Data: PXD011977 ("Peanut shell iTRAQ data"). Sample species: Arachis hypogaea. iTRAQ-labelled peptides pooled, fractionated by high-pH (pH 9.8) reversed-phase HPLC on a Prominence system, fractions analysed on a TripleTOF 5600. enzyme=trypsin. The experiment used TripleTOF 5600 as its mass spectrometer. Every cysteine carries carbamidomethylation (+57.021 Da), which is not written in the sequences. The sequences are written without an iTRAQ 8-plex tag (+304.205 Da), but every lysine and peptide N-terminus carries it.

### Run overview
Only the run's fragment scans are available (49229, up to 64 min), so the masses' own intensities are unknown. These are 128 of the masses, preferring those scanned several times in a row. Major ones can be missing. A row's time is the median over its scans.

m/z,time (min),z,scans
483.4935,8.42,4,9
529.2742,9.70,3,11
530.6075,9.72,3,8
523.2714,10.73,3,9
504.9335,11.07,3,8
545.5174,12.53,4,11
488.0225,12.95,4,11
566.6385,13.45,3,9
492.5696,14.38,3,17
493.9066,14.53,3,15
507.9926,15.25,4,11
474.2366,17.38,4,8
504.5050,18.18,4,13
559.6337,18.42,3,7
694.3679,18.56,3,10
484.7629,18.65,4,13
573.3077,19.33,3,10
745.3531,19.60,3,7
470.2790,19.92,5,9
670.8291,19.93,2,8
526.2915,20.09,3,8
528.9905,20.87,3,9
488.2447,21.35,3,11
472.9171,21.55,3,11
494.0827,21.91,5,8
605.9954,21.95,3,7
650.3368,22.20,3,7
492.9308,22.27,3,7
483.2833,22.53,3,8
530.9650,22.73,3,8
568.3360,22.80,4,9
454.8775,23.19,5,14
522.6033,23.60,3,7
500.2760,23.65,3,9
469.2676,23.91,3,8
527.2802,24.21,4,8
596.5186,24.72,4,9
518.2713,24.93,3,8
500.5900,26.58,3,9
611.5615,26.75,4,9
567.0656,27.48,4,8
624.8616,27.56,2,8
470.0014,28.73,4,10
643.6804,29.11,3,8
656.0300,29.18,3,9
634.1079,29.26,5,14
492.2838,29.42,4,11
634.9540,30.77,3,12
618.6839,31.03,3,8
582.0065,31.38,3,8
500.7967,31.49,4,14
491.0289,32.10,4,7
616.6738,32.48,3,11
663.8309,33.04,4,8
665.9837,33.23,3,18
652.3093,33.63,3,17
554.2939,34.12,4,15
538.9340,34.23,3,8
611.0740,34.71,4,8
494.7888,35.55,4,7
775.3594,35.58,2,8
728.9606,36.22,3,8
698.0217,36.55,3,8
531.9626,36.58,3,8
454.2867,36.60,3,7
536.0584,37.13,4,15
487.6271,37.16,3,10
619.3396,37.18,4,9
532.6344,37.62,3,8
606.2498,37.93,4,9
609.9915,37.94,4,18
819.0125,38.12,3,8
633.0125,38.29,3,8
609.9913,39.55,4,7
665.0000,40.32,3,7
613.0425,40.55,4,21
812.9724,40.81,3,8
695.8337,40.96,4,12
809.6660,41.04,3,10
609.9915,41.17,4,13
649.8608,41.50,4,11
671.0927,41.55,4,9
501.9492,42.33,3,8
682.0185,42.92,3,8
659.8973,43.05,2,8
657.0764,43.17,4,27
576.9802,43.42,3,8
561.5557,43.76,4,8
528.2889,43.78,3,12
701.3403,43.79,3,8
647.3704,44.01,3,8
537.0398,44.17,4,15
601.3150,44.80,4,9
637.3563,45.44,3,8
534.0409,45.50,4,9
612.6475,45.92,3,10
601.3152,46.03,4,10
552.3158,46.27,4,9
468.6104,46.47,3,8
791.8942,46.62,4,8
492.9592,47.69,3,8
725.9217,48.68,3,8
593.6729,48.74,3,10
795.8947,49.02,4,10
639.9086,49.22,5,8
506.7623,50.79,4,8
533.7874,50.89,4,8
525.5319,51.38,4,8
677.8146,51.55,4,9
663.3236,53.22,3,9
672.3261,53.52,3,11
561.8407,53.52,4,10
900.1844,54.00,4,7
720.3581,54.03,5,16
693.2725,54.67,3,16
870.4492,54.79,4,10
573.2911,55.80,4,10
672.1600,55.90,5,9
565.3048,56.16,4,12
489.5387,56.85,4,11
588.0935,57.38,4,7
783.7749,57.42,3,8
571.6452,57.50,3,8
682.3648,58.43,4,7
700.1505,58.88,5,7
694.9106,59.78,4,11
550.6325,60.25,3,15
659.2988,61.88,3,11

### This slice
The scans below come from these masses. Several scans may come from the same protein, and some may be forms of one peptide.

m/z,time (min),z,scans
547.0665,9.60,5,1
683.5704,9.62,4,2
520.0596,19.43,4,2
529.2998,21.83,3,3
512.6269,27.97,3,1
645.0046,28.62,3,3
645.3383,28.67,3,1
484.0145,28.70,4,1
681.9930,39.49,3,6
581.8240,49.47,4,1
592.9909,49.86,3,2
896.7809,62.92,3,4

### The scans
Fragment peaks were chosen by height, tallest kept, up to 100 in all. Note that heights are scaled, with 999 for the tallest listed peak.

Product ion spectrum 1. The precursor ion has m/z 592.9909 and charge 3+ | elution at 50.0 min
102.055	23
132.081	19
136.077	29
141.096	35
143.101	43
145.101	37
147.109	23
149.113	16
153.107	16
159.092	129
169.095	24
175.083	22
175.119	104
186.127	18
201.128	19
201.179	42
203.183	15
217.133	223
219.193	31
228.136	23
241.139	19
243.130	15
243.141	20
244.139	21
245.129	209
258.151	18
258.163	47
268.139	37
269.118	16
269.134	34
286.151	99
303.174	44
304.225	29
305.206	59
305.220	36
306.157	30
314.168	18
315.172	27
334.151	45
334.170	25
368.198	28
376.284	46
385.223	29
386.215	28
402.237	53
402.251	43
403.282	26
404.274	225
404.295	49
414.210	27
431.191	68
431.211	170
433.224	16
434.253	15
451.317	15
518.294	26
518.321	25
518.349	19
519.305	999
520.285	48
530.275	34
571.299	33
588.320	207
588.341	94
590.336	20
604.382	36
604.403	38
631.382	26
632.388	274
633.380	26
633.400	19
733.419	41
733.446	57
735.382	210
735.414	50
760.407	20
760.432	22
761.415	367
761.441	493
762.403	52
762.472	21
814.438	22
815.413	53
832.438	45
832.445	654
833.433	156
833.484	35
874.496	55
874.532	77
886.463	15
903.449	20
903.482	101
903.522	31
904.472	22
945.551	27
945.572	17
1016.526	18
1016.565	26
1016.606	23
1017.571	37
Assignment: VDIELAPFWVQR, probability 99%
Source protein: Probable glucan 1,3-alpha-glucosidase (Ahy_B08g089200, A0A444XX03)
Peaks accounted for: 175.119: y1 | 303.174: y2 | 402.251: y3 | 588.320: y4 | 735.382: y5 | 368.198: y5 2+ | 832.445: y6 | 903.482: y7 | 1016.565: y8 | 404.274: b1 | 519.305: b2 | 632.388: b3 | 761.441: b4 | 874.532: b5 | 945.551: b6 | 286.151: y2-NH3 | 385.223: y3-NH3 | 571.299: y4-NH3 | 815.413: y6-NH3 | 886.463: y7-NH3 | 376.284: a1 | 604.403: a3 | 733.446: a4 | 169.095: internal-AP | 217.133: internal-PF-CO | 228.136: internal-VQ | 243.130: internal-IE | 245.129: internal-PF | 306.157: internal-FW-CO | 314.168: internal-ELA | 334.151: internal-FW | 414.210: internal-WVQ | 431.211: internal-PFW | 433.224: internal-FWV | 530.275: internal-PFWV | 102.055: imm E | 159.092: imm W | 305.206: intact tag | 633.380: b3 isotope | 633.400: b3 isotope | 904.472: y7 isotope

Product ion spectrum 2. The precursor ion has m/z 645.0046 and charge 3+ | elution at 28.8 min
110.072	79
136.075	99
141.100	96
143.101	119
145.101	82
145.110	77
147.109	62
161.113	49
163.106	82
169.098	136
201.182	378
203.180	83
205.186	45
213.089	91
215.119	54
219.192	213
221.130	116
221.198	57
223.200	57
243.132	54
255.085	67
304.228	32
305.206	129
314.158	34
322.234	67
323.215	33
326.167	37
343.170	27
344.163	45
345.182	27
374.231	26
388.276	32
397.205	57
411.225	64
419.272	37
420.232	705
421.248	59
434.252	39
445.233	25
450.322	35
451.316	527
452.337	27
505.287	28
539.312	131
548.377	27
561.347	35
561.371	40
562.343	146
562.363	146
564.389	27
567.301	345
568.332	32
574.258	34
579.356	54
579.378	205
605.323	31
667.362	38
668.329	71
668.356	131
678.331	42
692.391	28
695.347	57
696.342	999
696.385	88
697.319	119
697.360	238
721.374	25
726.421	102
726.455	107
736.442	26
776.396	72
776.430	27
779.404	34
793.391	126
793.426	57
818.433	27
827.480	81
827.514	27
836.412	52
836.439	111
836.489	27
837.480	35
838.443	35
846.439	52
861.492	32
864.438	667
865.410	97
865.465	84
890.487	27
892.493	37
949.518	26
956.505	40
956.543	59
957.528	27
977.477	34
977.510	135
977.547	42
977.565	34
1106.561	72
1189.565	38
Assignment: DFEPAIETFQK, probability 99%
Source protein: STI1 domain-containing protein (Ahy_A05g025844, A0A445D9P5)
Peaks accounted for: 451.316: y1 | 579.378: y2 | 726.455: y3 | 827.480: y4 | 956.543: y5 | 420.232: b1 | 567.301: b2 | 696.342: b3 | 793.391: b4 | 864.438: b5 | 977.510: b6 | 1106.561: b7 | 562.343: y2-NH3 | 678.331: b3-H2O | 846.439: b5-H2O | 1189.565: b8-H2O | 539.312: a2 | 668.356: a3 | 836.439: a5 | 949.518: a6 | 141.100: internal-PA-CO | 169.098: internal-PA | 243.132: internal-IE | 411.225: internal-EPAI | 305.206: intact tag

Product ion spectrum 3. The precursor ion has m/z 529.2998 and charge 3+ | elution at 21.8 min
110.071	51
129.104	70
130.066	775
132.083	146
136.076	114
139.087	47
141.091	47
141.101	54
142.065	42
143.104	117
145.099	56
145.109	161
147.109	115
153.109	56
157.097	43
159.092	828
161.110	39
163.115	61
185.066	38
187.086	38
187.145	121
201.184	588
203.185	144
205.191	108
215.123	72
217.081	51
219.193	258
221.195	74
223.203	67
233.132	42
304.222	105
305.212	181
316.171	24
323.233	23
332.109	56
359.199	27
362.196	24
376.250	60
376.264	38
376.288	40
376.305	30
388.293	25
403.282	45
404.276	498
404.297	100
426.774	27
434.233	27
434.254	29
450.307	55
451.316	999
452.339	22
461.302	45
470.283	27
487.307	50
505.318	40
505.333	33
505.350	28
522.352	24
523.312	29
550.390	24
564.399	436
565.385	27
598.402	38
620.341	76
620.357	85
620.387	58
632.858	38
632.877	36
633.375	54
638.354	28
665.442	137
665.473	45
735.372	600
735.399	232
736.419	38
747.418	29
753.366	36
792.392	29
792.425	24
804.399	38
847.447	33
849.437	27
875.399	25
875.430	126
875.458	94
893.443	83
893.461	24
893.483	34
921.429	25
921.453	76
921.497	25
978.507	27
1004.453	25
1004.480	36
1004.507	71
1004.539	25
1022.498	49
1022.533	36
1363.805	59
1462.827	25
Assignment: VTDDWTIK, probability 99%
Source protein: Probable glucan 1,3-alpha-glucosidase (Ahy_B08g089200, A0A444XX03)
Peaks accounted for: 451.316: y1 | 564.399: y2 | 665.442: y3 | 404.276: b1 | 505.333: b2 | 620.357: b3 | 735.372: b4 | 921.453: b5 | 1022.498: b6 | 487.307: b2-H2O | 1004.507: b6-H2O | 376.288: a1 | 893.461: a5 | 332.109: internal-TDD | 159.092: imm W | 305.212: intact tag

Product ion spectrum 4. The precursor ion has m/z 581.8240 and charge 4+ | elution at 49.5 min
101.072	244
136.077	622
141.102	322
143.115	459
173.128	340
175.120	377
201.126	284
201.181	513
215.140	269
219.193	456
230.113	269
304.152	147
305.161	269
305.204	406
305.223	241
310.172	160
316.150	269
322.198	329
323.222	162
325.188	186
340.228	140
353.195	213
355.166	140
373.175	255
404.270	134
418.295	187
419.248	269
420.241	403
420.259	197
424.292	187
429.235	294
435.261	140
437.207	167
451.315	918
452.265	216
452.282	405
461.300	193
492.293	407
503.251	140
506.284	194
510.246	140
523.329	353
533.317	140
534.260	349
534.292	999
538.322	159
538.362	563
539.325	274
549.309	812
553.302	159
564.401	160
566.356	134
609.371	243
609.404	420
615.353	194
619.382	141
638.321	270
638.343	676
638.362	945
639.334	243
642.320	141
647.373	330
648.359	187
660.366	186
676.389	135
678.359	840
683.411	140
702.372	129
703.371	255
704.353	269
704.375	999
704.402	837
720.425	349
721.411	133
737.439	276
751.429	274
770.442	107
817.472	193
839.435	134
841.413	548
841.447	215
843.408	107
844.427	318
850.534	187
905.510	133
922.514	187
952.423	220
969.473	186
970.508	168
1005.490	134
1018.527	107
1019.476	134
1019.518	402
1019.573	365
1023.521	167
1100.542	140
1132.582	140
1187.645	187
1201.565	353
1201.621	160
Assignment: N[Deamidated]GGLGLSDIITQIQASK, probability 98%
Source protein: TOG domain-containing protein (Ahy_B06g081942, A0A444YMG4)
Peaks accounted for: 451.315: y1 | 538.362: y2 | 609.371: y3 | 305.204: y3 2+ | 737.439: y4 | 850.534: y5 | 420.241: b1 | 534.292: b3 | 647.373: b4 | 704.375: b5 | 817.472: b6 | 1019.518: b8 | 1132.582: b9 | 720.425: y4-NH3 | 506.284: a3 | 676.389: a5 | 316.150: internal-LSD | 373.175: internal-GLSD | 429.235: internal-LSDI | 101.072: imm Q

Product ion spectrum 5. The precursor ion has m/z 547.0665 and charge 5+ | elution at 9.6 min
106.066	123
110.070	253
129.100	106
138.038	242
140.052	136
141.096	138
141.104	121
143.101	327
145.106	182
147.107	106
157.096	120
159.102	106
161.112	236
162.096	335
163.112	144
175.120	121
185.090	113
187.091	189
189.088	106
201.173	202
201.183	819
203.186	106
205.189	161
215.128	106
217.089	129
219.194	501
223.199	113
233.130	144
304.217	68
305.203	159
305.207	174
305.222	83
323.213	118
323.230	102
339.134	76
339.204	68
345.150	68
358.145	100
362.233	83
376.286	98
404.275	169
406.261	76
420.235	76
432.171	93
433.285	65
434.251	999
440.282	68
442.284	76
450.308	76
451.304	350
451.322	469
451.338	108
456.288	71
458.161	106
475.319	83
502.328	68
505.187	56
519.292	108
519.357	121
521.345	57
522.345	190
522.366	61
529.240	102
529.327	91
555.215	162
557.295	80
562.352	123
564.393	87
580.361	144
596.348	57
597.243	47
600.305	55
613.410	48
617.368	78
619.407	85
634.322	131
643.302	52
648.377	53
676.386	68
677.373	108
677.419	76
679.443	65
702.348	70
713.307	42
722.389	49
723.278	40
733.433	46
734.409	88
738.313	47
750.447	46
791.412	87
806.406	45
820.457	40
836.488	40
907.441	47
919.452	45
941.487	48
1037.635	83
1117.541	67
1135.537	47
Assignment: ELEDQTDAGNTTSETTGPEK, probability 90%
Source protein: Uncharacterized protein (Ahy_A10g047953, A0A445B3X4)
Peaks accounted for: 451.322: y1 | 580.361: y2 | 677.419: y3 | 339.204: y3 2+ | 734.409: y4 | 434.251: b1 | 676.386: b3 | 791.412: b4 | 919.452: b5 | 1135.537: b7 | 562.352: y2-H2O | 529.327: b2-H2O | 1117.541: b7-H2O | 406.261: a1 | 519.357: a2 | 648.377: a3 | 305.207: intact tag

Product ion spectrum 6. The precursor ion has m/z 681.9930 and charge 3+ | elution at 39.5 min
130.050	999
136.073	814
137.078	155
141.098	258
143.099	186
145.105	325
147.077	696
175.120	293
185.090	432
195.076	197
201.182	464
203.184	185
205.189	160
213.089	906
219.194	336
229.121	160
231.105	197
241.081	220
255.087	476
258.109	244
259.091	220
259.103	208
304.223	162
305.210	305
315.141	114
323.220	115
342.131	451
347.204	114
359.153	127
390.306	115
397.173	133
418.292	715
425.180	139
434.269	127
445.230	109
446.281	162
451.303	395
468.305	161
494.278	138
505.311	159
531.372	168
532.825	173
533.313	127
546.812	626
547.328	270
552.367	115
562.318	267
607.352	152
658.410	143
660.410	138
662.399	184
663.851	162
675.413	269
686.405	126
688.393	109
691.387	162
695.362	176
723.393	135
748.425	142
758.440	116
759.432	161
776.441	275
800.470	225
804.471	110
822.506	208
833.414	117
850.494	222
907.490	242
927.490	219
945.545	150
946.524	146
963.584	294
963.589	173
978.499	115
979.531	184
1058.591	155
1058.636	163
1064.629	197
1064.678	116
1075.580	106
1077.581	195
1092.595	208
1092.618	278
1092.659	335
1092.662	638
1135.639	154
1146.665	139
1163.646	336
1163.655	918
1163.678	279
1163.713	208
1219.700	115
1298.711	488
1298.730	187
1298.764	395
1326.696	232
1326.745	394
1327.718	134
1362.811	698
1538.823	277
Assignment: IREFLEAYPDETEQ, probability 99%
Source protein: Dual specificity protein phosphatase 4 (Ahy_A09g042676, A0A445BGJ5)
Peaks accounted for: 147.077: y1 | 418.292: b1 | 850.494: b4 | 963.589: b5 | 1092.618: b6 | 546.812: b6 2+ | 1163.678: b7 | 1326.745: b8 | 663.851: b8 2+ | 1538.823: b10 | 130.050: y1-NH3 | 258.109: y2-H2O | 259.091: y2-NH3 | 359.153: y3-H2O | 686.405: b3-NH3 | 945.545: b5-H2O | 946.524: b5-NH3 | 1075.580: b6-NH3 | 1146.665: b7-NH3 | 390.306: a1 | 822.506: a4 | 1064.629: a6 | 1298.730: a8 | 342.131: internal-PDE | 136.073: imm Y | 305.210: intact tag | 137.078: imm Y isotope

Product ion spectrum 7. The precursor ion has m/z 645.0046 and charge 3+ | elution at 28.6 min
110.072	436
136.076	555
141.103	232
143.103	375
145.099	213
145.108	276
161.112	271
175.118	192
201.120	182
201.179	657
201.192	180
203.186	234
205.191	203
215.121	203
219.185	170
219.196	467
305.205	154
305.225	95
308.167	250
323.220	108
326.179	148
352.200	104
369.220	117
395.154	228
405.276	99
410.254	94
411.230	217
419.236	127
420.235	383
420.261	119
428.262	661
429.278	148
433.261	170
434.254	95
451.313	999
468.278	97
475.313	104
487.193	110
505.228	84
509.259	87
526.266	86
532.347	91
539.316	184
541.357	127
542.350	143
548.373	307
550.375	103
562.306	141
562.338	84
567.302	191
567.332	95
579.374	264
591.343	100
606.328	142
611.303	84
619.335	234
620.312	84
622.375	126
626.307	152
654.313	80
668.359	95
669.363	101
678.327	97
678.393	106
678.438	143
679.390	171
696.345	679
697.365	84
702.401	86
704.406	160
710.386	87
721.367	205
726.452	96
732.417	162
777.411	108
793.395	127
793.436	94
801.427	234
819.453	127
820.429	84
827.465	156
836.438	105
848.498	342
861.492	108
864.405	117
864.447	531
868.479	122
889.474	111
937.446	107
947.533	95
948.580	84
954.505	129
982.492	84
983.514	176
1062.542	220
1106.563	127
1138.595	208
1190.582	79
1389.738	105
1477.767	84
The same precursor as scan 2 and at about the same time. Shared peaks include scan 2's b3, b4, b5, b7, y1, y2, y3 and y4.
Assignment: DFEPAIETFQK, probability 99%
Source protein: STI1 domain-containing protein (Ahy_A05g025844, A0A445D9P5)
Peaks accounted for: 451.313: y1 | 579.374: y2 | 726.452: y3 | 827.465: y4 | 619.335: y8 2+ | 420.235: b1 | 567.302: b2 | 696.345: b3 | 793.395: b4 | 864.447: b5 | 1106.563: b7 | 562.338: y2-NH3 | 562.306: y7-NH3 2+ | 678.327: b3-H2O | 539.316: a2 | 668.359: a3 | 836.438: a5 | 305.205: intact tag

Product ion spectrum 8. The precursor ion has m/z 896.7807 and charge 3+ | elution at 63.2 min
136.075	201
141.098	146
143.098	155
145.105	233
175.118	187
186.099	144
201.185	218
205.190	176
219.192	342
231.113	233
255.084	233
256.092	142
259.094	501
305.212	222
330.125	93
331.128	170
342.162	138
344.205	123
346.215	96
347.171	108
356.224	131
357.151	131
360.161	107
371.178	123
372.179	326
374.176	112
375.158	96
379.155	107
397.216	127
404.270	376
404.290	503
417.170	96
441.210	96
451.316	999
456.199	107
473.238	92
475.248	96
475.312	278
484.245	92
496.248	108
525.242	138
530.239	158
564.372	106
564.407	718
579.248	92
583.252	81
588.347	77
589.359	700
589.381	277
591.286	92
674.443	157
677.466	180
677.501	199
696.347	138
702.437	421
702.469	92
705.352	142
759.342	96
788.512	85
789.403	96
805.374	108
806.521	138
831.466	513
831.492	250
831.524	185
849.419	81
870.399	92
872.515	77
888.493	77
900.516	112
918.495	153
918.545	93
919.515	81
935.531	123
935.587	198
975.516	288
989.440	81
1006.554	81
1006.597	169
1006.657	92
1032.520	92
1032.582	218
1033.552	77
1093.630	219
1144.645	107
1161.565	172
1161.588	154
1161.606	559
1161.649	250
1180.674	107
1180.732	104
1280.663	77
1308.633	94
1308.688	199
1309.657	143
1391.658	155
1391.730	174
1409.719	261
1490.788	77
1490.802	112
Assignment: unassigned

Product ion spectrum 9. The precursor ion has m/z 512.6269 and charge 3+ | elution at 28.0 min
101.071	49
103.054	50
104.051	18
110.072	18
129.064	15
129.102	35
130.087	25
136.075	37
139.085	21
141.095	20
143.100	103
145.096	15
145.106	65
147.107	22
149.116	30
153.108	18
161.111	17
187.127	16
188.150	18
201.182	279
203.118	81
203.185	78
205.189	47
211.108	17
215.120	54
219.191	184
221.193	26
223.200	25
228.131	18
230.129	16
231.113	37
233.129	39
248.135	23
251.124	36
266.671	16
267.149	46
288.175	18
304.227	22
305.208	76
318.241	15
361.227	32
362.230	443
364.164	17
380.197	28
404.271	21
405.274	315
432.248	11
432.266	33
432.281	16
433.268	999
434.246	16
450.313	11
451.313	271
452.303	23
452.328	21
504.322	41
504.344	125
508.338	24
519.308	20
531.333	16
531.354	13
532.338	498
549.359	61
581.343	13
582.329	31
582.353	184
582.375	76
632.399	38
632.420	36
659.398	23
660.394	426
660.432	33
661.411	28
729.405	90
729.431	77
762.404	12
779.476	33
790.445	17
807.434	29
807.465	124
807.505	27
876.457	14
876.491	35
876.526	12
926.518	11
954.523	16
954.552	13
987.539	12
Assignment: GAVQFFMK, probability 99%
Source protein: STI1 domain-containing protein (Ahy_A05g025844, A0A445D9P5)
Peaks accounted for: 451.313: y1 | 582.353: y2 | 729.431: y3 | 876.491: y4 | 362.230: b1 | 433.268: b2 | 532.338: b3 | 660.394: b4 | 807.465: b5 | 954.523: b6 | 987.539: y5-NH3 | 790.445: b5-NH3 | 405.274: a2 | 504.344: a3 | 632.399: a4 | 779.476: a5 | 228.131: internal-VQ | 101.071: imm Q | 104.051: imm M | 305.208: intact tag

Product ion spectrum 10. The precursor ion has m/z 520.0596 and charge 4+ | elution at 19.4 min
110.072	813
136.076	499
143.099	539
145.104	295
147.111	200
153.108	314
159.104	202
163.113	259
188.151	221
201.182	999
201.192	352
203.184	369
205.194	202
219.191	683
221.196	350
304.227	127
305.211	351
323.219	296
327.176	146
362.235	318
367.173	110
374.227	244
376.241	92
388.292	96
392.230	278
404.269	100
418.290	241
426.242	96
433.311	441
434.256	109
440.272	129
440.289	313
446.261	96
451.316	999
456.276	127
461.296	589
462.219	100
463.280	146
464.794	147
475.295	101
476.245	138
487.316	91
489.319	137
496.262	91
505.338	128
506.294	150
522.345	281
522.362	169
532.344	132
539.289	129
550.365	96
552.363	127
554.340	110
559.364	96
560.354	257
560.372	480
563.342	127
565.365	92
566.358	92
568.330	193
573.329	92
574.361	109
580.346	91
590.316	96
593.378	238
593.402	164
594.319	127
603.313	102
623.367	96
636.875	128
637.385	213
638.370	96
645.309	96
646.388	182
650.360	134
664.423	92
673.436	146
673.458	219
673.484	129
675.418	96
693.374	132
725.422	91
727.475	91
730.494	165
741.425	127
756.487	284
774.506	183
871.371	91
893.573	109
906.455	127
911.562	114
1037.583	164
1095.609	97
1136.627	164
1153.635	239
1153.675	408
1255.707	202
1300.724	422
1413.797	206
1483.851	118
Assignment: GVVLTHQNFIAAAK, probability 99%
Source protein: 4-coumarate--CoA ligase (Ahy_B08g094024, A0A444Y7M1)
Peaks accounted for: 451.316: y1 | 522.362: y2 | 593.402: y3 | 664.423: y4 | 362.235: b1 | 461.296: b2 | 560.372: b3 | 673.458: b4 | 774.506: b5 | 911.562: b6 | 456.276: b6 2+ | 1153.675: b8 | 1300.724: b9 | 1413.797: b10 | 505.338: y2-NH3 | 756.487: b5-H2O | 893.573: b6-H2O | 1136.627: b8-NH3 | 568.330: b8-H2O 2+ | 433.311: a2 | 367.173: internal-THQ | 110.072: imm H | 305.211: intact tag

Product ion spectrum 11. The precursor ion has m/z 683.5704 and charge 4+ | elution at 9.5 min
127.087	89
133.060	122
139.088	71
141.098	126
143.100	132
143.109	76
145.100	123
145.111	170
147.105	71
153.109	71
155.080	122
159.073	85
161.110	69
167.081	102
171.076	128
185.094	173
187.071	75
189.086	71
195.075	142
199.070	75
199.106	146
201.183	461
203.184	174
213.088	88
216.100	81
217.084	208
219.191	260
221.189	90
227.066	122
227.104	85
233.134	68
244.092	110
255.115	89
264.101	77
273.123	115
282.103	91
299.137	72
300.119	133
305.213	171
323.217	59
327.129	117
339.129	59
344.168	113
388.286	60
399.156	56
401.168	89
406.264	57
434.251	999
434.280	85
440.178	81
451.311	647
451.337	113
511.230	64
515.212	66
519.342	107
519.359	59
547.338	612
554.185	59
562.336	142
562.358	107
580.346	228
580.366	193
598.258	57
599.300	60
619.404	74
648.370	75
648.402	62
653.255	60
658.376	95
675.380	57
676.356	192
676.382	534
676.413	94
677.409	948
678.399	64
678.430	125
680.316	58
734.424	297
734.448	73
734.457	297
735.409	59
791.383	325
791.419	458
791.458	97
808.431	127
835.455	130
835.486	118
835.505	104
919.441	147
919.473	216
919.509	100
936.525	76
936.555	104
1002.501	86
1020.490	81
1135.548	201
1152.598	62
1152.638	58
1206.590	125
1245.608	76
The same neutral mass as scan 5, in a different charge state and at about the same time. Shared peaks include that scan's b3, b4, b5, b7, y1, y2, y3 and y4.
Assignment: ELEDQTDAGNTTSETTGPEK, probability 99%
Source protein: Uncharacterized protein (Ahy_A10g047953, A0A445B3X4)
Peaks accounted for: 451.311: y1 | 580.366: y2 | 677.409: y3 | 734.424: y4 | 835.486: y5 | 936.525: y6 | 1152.598: y8 | 434.251: b1 | 547.338: b2 | 676.382: b3 | 791.419: b4 | 919.473: b5 | 1020.490: b6 | 1135.548: b7 | 1206.590: b8 | 434.280: y1-NH3 | 562.358: y2-H2O | 919.509: y6-NH3 | 658.376: b3-H2O | 1002.501: b6-H2O | 1245.608: b9-H2O | 406.264: a1 | 519.342: a2 | 648.402: a3 | 127.087: internal-GP-CO | 155.080: internal-GP | 159.073: internal-TG | 171.076: internal-TS-H2O | 187.071: internal-DA | 189.086: internal-TS | 199.070: internal-TD-H2O | 199.106: internal-PE-CO | 216.100: internal-NT | 217.084: internal-TD | 227.104: internal-PE | 244.092: internal-DQ | 273.123: internal-GNT | 305.213: intact tag

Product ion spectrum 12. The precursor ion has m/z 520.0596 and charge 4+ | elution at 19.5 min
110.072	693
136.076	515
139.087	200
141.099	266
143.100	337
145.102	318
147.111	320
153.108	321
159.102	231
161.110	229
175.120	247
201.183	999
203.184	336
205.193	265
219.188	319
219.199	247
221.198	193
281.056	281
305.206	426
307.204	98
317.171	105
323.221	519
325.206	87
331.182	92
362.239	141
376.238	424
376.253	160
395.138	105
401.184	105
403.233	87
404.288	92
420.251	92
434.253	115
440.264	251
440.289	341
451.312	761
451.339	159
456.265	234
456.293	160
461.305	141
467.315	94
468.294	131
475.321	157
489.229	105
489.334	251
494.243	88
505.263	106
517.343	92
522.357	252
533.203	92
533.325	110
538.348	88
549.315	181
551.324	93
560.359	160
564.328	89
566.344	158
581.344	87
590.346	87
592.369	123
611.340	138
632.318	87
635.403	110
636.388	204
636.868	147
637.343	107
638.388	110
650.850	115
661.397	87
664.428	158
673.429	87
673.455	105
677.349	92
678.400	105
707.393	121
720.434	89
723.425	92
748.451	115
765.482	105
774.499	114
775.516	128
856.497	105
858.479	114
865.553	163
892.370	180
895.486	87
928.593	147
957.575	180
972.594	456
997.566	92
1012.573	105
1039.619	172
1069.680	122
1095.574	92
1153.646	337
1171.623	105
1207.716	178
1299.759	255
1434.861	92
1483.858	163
The same precursor as scan 10 and at about the same time. Shared peaks include that scan's b1, b2, b3, b4, b5, y1, y2 and y4.
Assignment: GVVLTHQNFIAAAK, probability 99%
Source protein: 4-coumarate--CoA ligase (Ahy_B08g094024, A0A444Y7M1)
Peaks accounted for: 451.312: y1 | 522.357: y2 | 664.428: y4 | 858.479: y13 2+ | 362.239: b1 | 461.305: b2 | 560.359: b3 | 673.455: b4 | 774.499: b5 | 456.293: b6 2+ | 1039.619: b7 | 1153.646: b8 | 650.850: b9 2+ | 707.393: b10 2+ | 110.072: imm H | 305.206: intact tag

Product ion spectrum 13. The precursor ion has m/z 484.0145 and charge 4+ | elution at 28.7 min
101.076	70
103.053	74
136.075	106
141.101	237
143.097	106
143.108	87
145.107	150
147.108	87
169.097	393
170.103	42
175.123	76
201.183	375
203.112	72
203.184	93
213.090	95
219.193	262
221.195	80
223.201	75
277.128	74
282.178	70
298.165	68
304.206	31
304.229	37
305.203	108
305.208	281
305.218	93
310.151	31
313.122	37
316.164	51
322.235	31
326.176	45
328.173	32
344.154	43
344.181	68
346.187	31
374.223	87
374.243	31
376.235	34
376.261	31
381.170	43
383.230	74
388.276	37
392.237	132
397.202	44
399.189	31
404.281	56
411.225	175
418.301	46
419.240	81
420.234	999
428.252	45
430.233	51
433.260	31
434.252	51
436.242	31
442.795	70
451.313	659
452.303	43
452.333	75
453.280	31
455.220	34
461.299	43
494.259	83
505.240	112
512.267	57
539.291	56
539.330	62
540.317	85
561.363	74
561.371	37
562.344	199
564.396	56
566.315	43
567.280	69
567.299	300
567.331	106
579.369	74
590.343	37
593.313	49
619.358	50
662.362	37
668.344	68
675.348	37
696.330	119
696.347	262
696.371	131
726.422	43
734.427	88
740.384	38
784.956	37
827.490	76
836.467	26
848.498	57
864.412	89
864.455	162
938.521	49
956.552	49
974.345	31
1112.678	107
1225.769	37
Same neutral mass as scan 2, at another charge and at about the same time. Recurring here: scan 2's b1, b2, b3, b5, y1, y2, y4 and y5.
Assignment: DFEPAIETFQK, probability 99%
Source protein: STI1 domain-containing protein (Ahy_A05g025844, A0A445D9P5)
Peaks accounted for: 451.313: y1 | 579.369: y2 | 726.422: y3 | 827.490: y4 | 956.552: y5 | 619.358: y8 2+ | 420.234: b1 | 567.299: b2 | 696.347: b3 | 864.455: b5 | 561.363: y2-H2O | 562.344: y2-NH3 | 938.521: y5-H2O | 675.348: y9-NH3 2+ | 392.237: a1 | 539.330: a2 | 668.344: a3 | 282.178: internal-PAI | 344.181: internal-IET | 411.225: internal-EPAI | 512.267: internal-PAIET | 305.208: intact tag

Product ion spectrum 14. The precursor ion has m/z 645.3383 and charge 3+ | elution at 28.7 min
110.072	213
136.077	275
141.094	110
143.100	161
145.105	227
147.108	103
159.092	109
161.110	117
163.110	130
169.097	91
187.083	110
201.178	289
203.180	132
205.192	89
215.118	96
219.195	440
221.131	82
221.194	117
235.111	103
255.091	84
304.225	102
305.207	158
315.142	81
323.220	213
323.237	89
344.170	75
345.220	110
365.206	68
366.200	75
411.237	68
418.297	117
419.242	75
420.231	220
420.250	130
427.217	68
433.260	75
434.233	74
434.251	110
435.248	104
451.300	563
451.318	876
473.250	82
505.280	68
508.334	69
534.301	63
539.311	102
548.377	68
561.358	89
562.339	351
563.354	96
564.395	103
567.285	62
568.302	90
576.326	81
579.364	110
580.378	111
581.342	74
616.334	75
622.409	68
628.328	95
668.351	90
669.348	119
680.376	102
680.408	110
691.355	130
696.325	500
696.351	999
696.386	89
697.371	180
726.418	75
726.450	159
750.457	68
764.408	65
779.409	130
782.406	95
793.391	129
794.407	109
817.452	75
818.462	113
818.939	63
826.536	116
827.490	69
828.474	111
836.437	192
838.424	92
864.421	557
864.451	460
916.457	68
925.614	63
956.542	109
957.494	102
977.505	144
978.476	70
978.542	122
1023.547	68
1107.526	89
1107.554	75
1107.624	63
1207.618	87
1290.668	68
Assignment: DFEPAIETFQK at M+1, probability 90%
Source protein: STI1 domain-containing protein (Ahy_A05g025844, A0A445D9P5)
Peaks accounted for: 451.318: y1 | 579.364: y2 | 726.450: y3 | 827.490: y4 | 956.542: y5 | 505.280: y10 3+ | 420.231: b1 | 696.351: b3 | 793.391: b4 | 864.451: b5 | 977.505: b6 | 1207.618: b8 | 561.358: y2-H2O | 562.339: y2-NH3 | 539.311: a2 | 668.351: a3 | 836.437: a5 | 669.348: a3 isotope | 794.407: b4 isotope

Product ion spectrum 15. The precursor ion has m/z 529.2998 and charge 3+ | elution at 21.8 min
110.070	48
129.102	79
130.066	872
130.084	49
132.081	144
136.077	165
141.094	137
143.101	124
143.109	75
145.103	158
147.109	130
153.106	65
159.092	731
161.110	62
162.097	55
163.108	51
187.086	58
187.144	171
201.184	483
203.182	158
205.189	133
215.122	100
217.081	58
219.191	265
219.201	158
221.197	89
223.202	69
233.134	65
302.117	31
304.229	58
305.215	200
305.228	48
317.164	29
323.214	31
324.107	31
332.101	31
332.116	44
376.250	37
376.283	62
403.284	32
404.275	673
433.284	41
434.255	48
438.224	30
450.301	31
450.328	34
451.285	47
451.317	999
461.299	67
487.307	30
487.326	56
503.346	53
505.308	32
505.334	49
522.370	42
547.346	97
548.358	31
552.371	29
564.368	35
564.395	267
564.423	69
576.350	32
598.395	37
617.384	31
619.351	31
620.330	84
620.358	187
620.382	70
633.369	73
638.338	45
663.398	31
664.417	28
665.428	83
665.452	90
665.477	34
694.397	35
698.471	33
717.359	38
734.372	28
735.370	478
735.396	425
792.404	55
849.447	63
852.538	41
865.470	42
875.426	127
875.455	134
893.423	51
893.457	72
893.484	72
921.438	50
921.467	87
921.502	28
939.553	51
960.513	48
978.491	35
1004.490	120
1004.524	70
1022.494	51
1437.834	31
Same precursor as scan 3 and at about the same time. The peaks in common include that scan's b2, b3, b4, b5, b6, y1, y2 and y3.
Assignment: VTDDWTIK, probability 99%
Source protein: Probable glucan 1,3-alpha-glucosidase (Ahy_B08g089200, A0A444XX03)
Peaks accounted for: 451.317: y1 | 564.395: y2 | 665.452: y3 | 404.275: b1 | 505.334: b2 | 620.358: b3 | 735.370: b4 | 921.467: b5 | 1022.494: b6 | 487.326: b2-H2O | 717.359: b4-H2O | 1004.490: b6-H2O | 376.283: a1 | 893.457: a5 | 159.092: imm W | 305.215: intact tag

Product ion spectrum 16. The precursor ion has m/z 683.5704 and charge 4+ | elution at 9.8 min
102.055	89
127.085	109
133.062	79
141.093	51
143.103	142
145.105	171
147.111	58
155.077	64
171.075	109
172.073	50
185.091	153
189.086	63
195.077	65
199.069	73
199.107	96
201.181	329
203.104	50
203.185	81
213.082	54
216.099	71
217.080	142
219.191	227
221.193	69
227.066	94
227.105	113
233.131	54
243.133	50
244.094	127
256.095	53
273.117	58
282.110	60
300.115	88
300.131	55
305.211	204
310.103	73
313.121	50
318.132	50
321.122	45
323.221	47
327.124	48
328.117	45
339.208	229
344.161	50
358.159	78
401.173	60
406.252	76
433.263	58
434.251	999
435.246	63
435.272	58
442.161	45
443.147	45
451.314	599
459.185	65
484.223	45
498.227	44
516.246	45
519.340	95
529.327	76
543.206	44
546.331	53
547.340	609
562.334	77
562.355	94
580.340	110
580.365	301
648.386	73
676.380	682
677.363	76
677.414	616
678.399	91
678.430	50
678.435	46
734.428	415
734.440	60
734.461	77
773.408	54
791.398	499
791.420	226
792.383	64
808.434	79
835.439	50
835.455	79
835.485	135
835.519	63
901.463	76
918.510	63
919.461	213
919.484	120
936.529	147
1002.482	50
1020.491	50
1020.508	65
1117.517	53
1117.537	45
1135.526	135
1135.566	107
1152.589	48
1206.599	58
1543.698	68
The same precursor as scan 11 and at about the same time. The peaks in common include that scan's b8, y1, y2, y3, y4, y5, y6 and y8.
Assignment: ELEDQTDAGNTTSETTGPEK, probability 99%
Source protein: Uncharacterized protein (Ahy_A10g047953, A0A445B3X4)
Peaks accounted for: 451.314: y1 | 580.365: y2 | 677.414: y3 | 339.208: y3 2+ | 734.440: y4 | 835.485: y5 | 936.529: y6 | 1152.589: y8 | 434.251: b1 | 547.340: b2 | 676.380: b3 | 791.398: b4 | 919.461: b5 | 1020.508: b6 | 1135.526: b7 | 1206.599: b8 | 562.355: y2-H2O | 918.510: y6-H2O | 919.484: y6-NH3 | 1135.566: y8-NH3 | 529.327: b2-H2O | 773.408: b4-H2O | 901.463: b5-H2O | 1002.482: b6-H2O | 1117.537: b7-H2O | 406.252: a1 | 519.340: a2 | 648.386: a3 | 127.085: internal-GP-CO | 155.077: internal-GP | 171.075: internal-TS-H2O | 172.073: internal-GN | 185.091: internal-TT-H2O | 189.086: internal-TS | 199.069: internal-TD-H2O | 199.107: internal-PE-CO | 203.104: internal-TT | 216.099: internal-NT | 217.080: internal-TD | 227.105: internal-PE | 243.133: internal-LE | 244.094: internal-DQ | 273.117: internal-GNT | 300.115: internal-TSE-H2O | 318.132: internal-TSE | 344.161: internal-AGNT | 358.159: internal-LED | 102.055: imm E | 305.211: intact tag

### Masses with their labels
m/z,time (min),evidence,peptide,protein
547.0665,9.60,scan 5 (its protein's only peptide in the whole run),ELEDQTDAGNTTSETTGPEK,Uncharacterized protein (A0A445B3X4) (rests on one peptide)
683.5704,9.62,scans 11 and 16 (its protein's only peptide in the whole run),ELEDQTDAGNTTSETTGPEK,Uncharacterized protein (A0A445B3X4) (rests on one peptide)
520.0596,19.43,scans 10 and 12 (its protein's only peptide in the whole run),GVVLTHQNFIAAAK,4-coumarate--CoA ligase (A0A444Y7M1) (rests on one peptide)
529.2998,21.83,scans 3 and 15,VTDDWTIK,"Probable glucan 1,3-alpha-glucosidase (A0A444XX03)"
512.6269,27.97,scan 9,GAVQFFMK,STI1 domain-containing protein (A0A445D9P5)
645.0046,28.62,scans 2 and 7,DFEPAIETFQK,STI1 domain-containing protein (A0A445D9P5)
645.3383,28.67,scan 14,DFEPAIETFQK at M+1,STI1 domain-containing protein (A0A445D9P5)
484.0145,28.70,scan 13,DFEPAIETFQK,STI1 domain-containing protein (A0A445D9P5)
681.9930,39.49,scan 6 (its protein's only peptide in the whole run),IREFLEAYPDETEQ,Dual specificity protein phosphatase 4 (A0A445BGJ5) (rests on one peptide)
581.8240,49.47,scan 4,N[Deamidated]GGLGLSDIITQIQASK,TOG domain-containing protein (A0A444YMG4)
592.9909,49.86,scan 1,VDIELAPFWVQR,"Probable glucan 1,3-alpha-glucosidase (A0A444XX03)"
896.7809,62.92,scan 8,unknown,-

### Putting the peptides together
- Scans 1, 3 and 15: 2 peptides of Probable glucan 1,3-alpha-glucosidase (Ahy_B08g089200, A0A444XX03). These scans cover residues 891-902 and 918-925 of its 927 residues.
- Scans 2, 7, 9, 13 and 14: 2 peptides of STI1 domain-containing protein (Ahy_A05g025844, A0A445D9P5). These scans cover residues 350-360 and 470-477 of its 590 residues.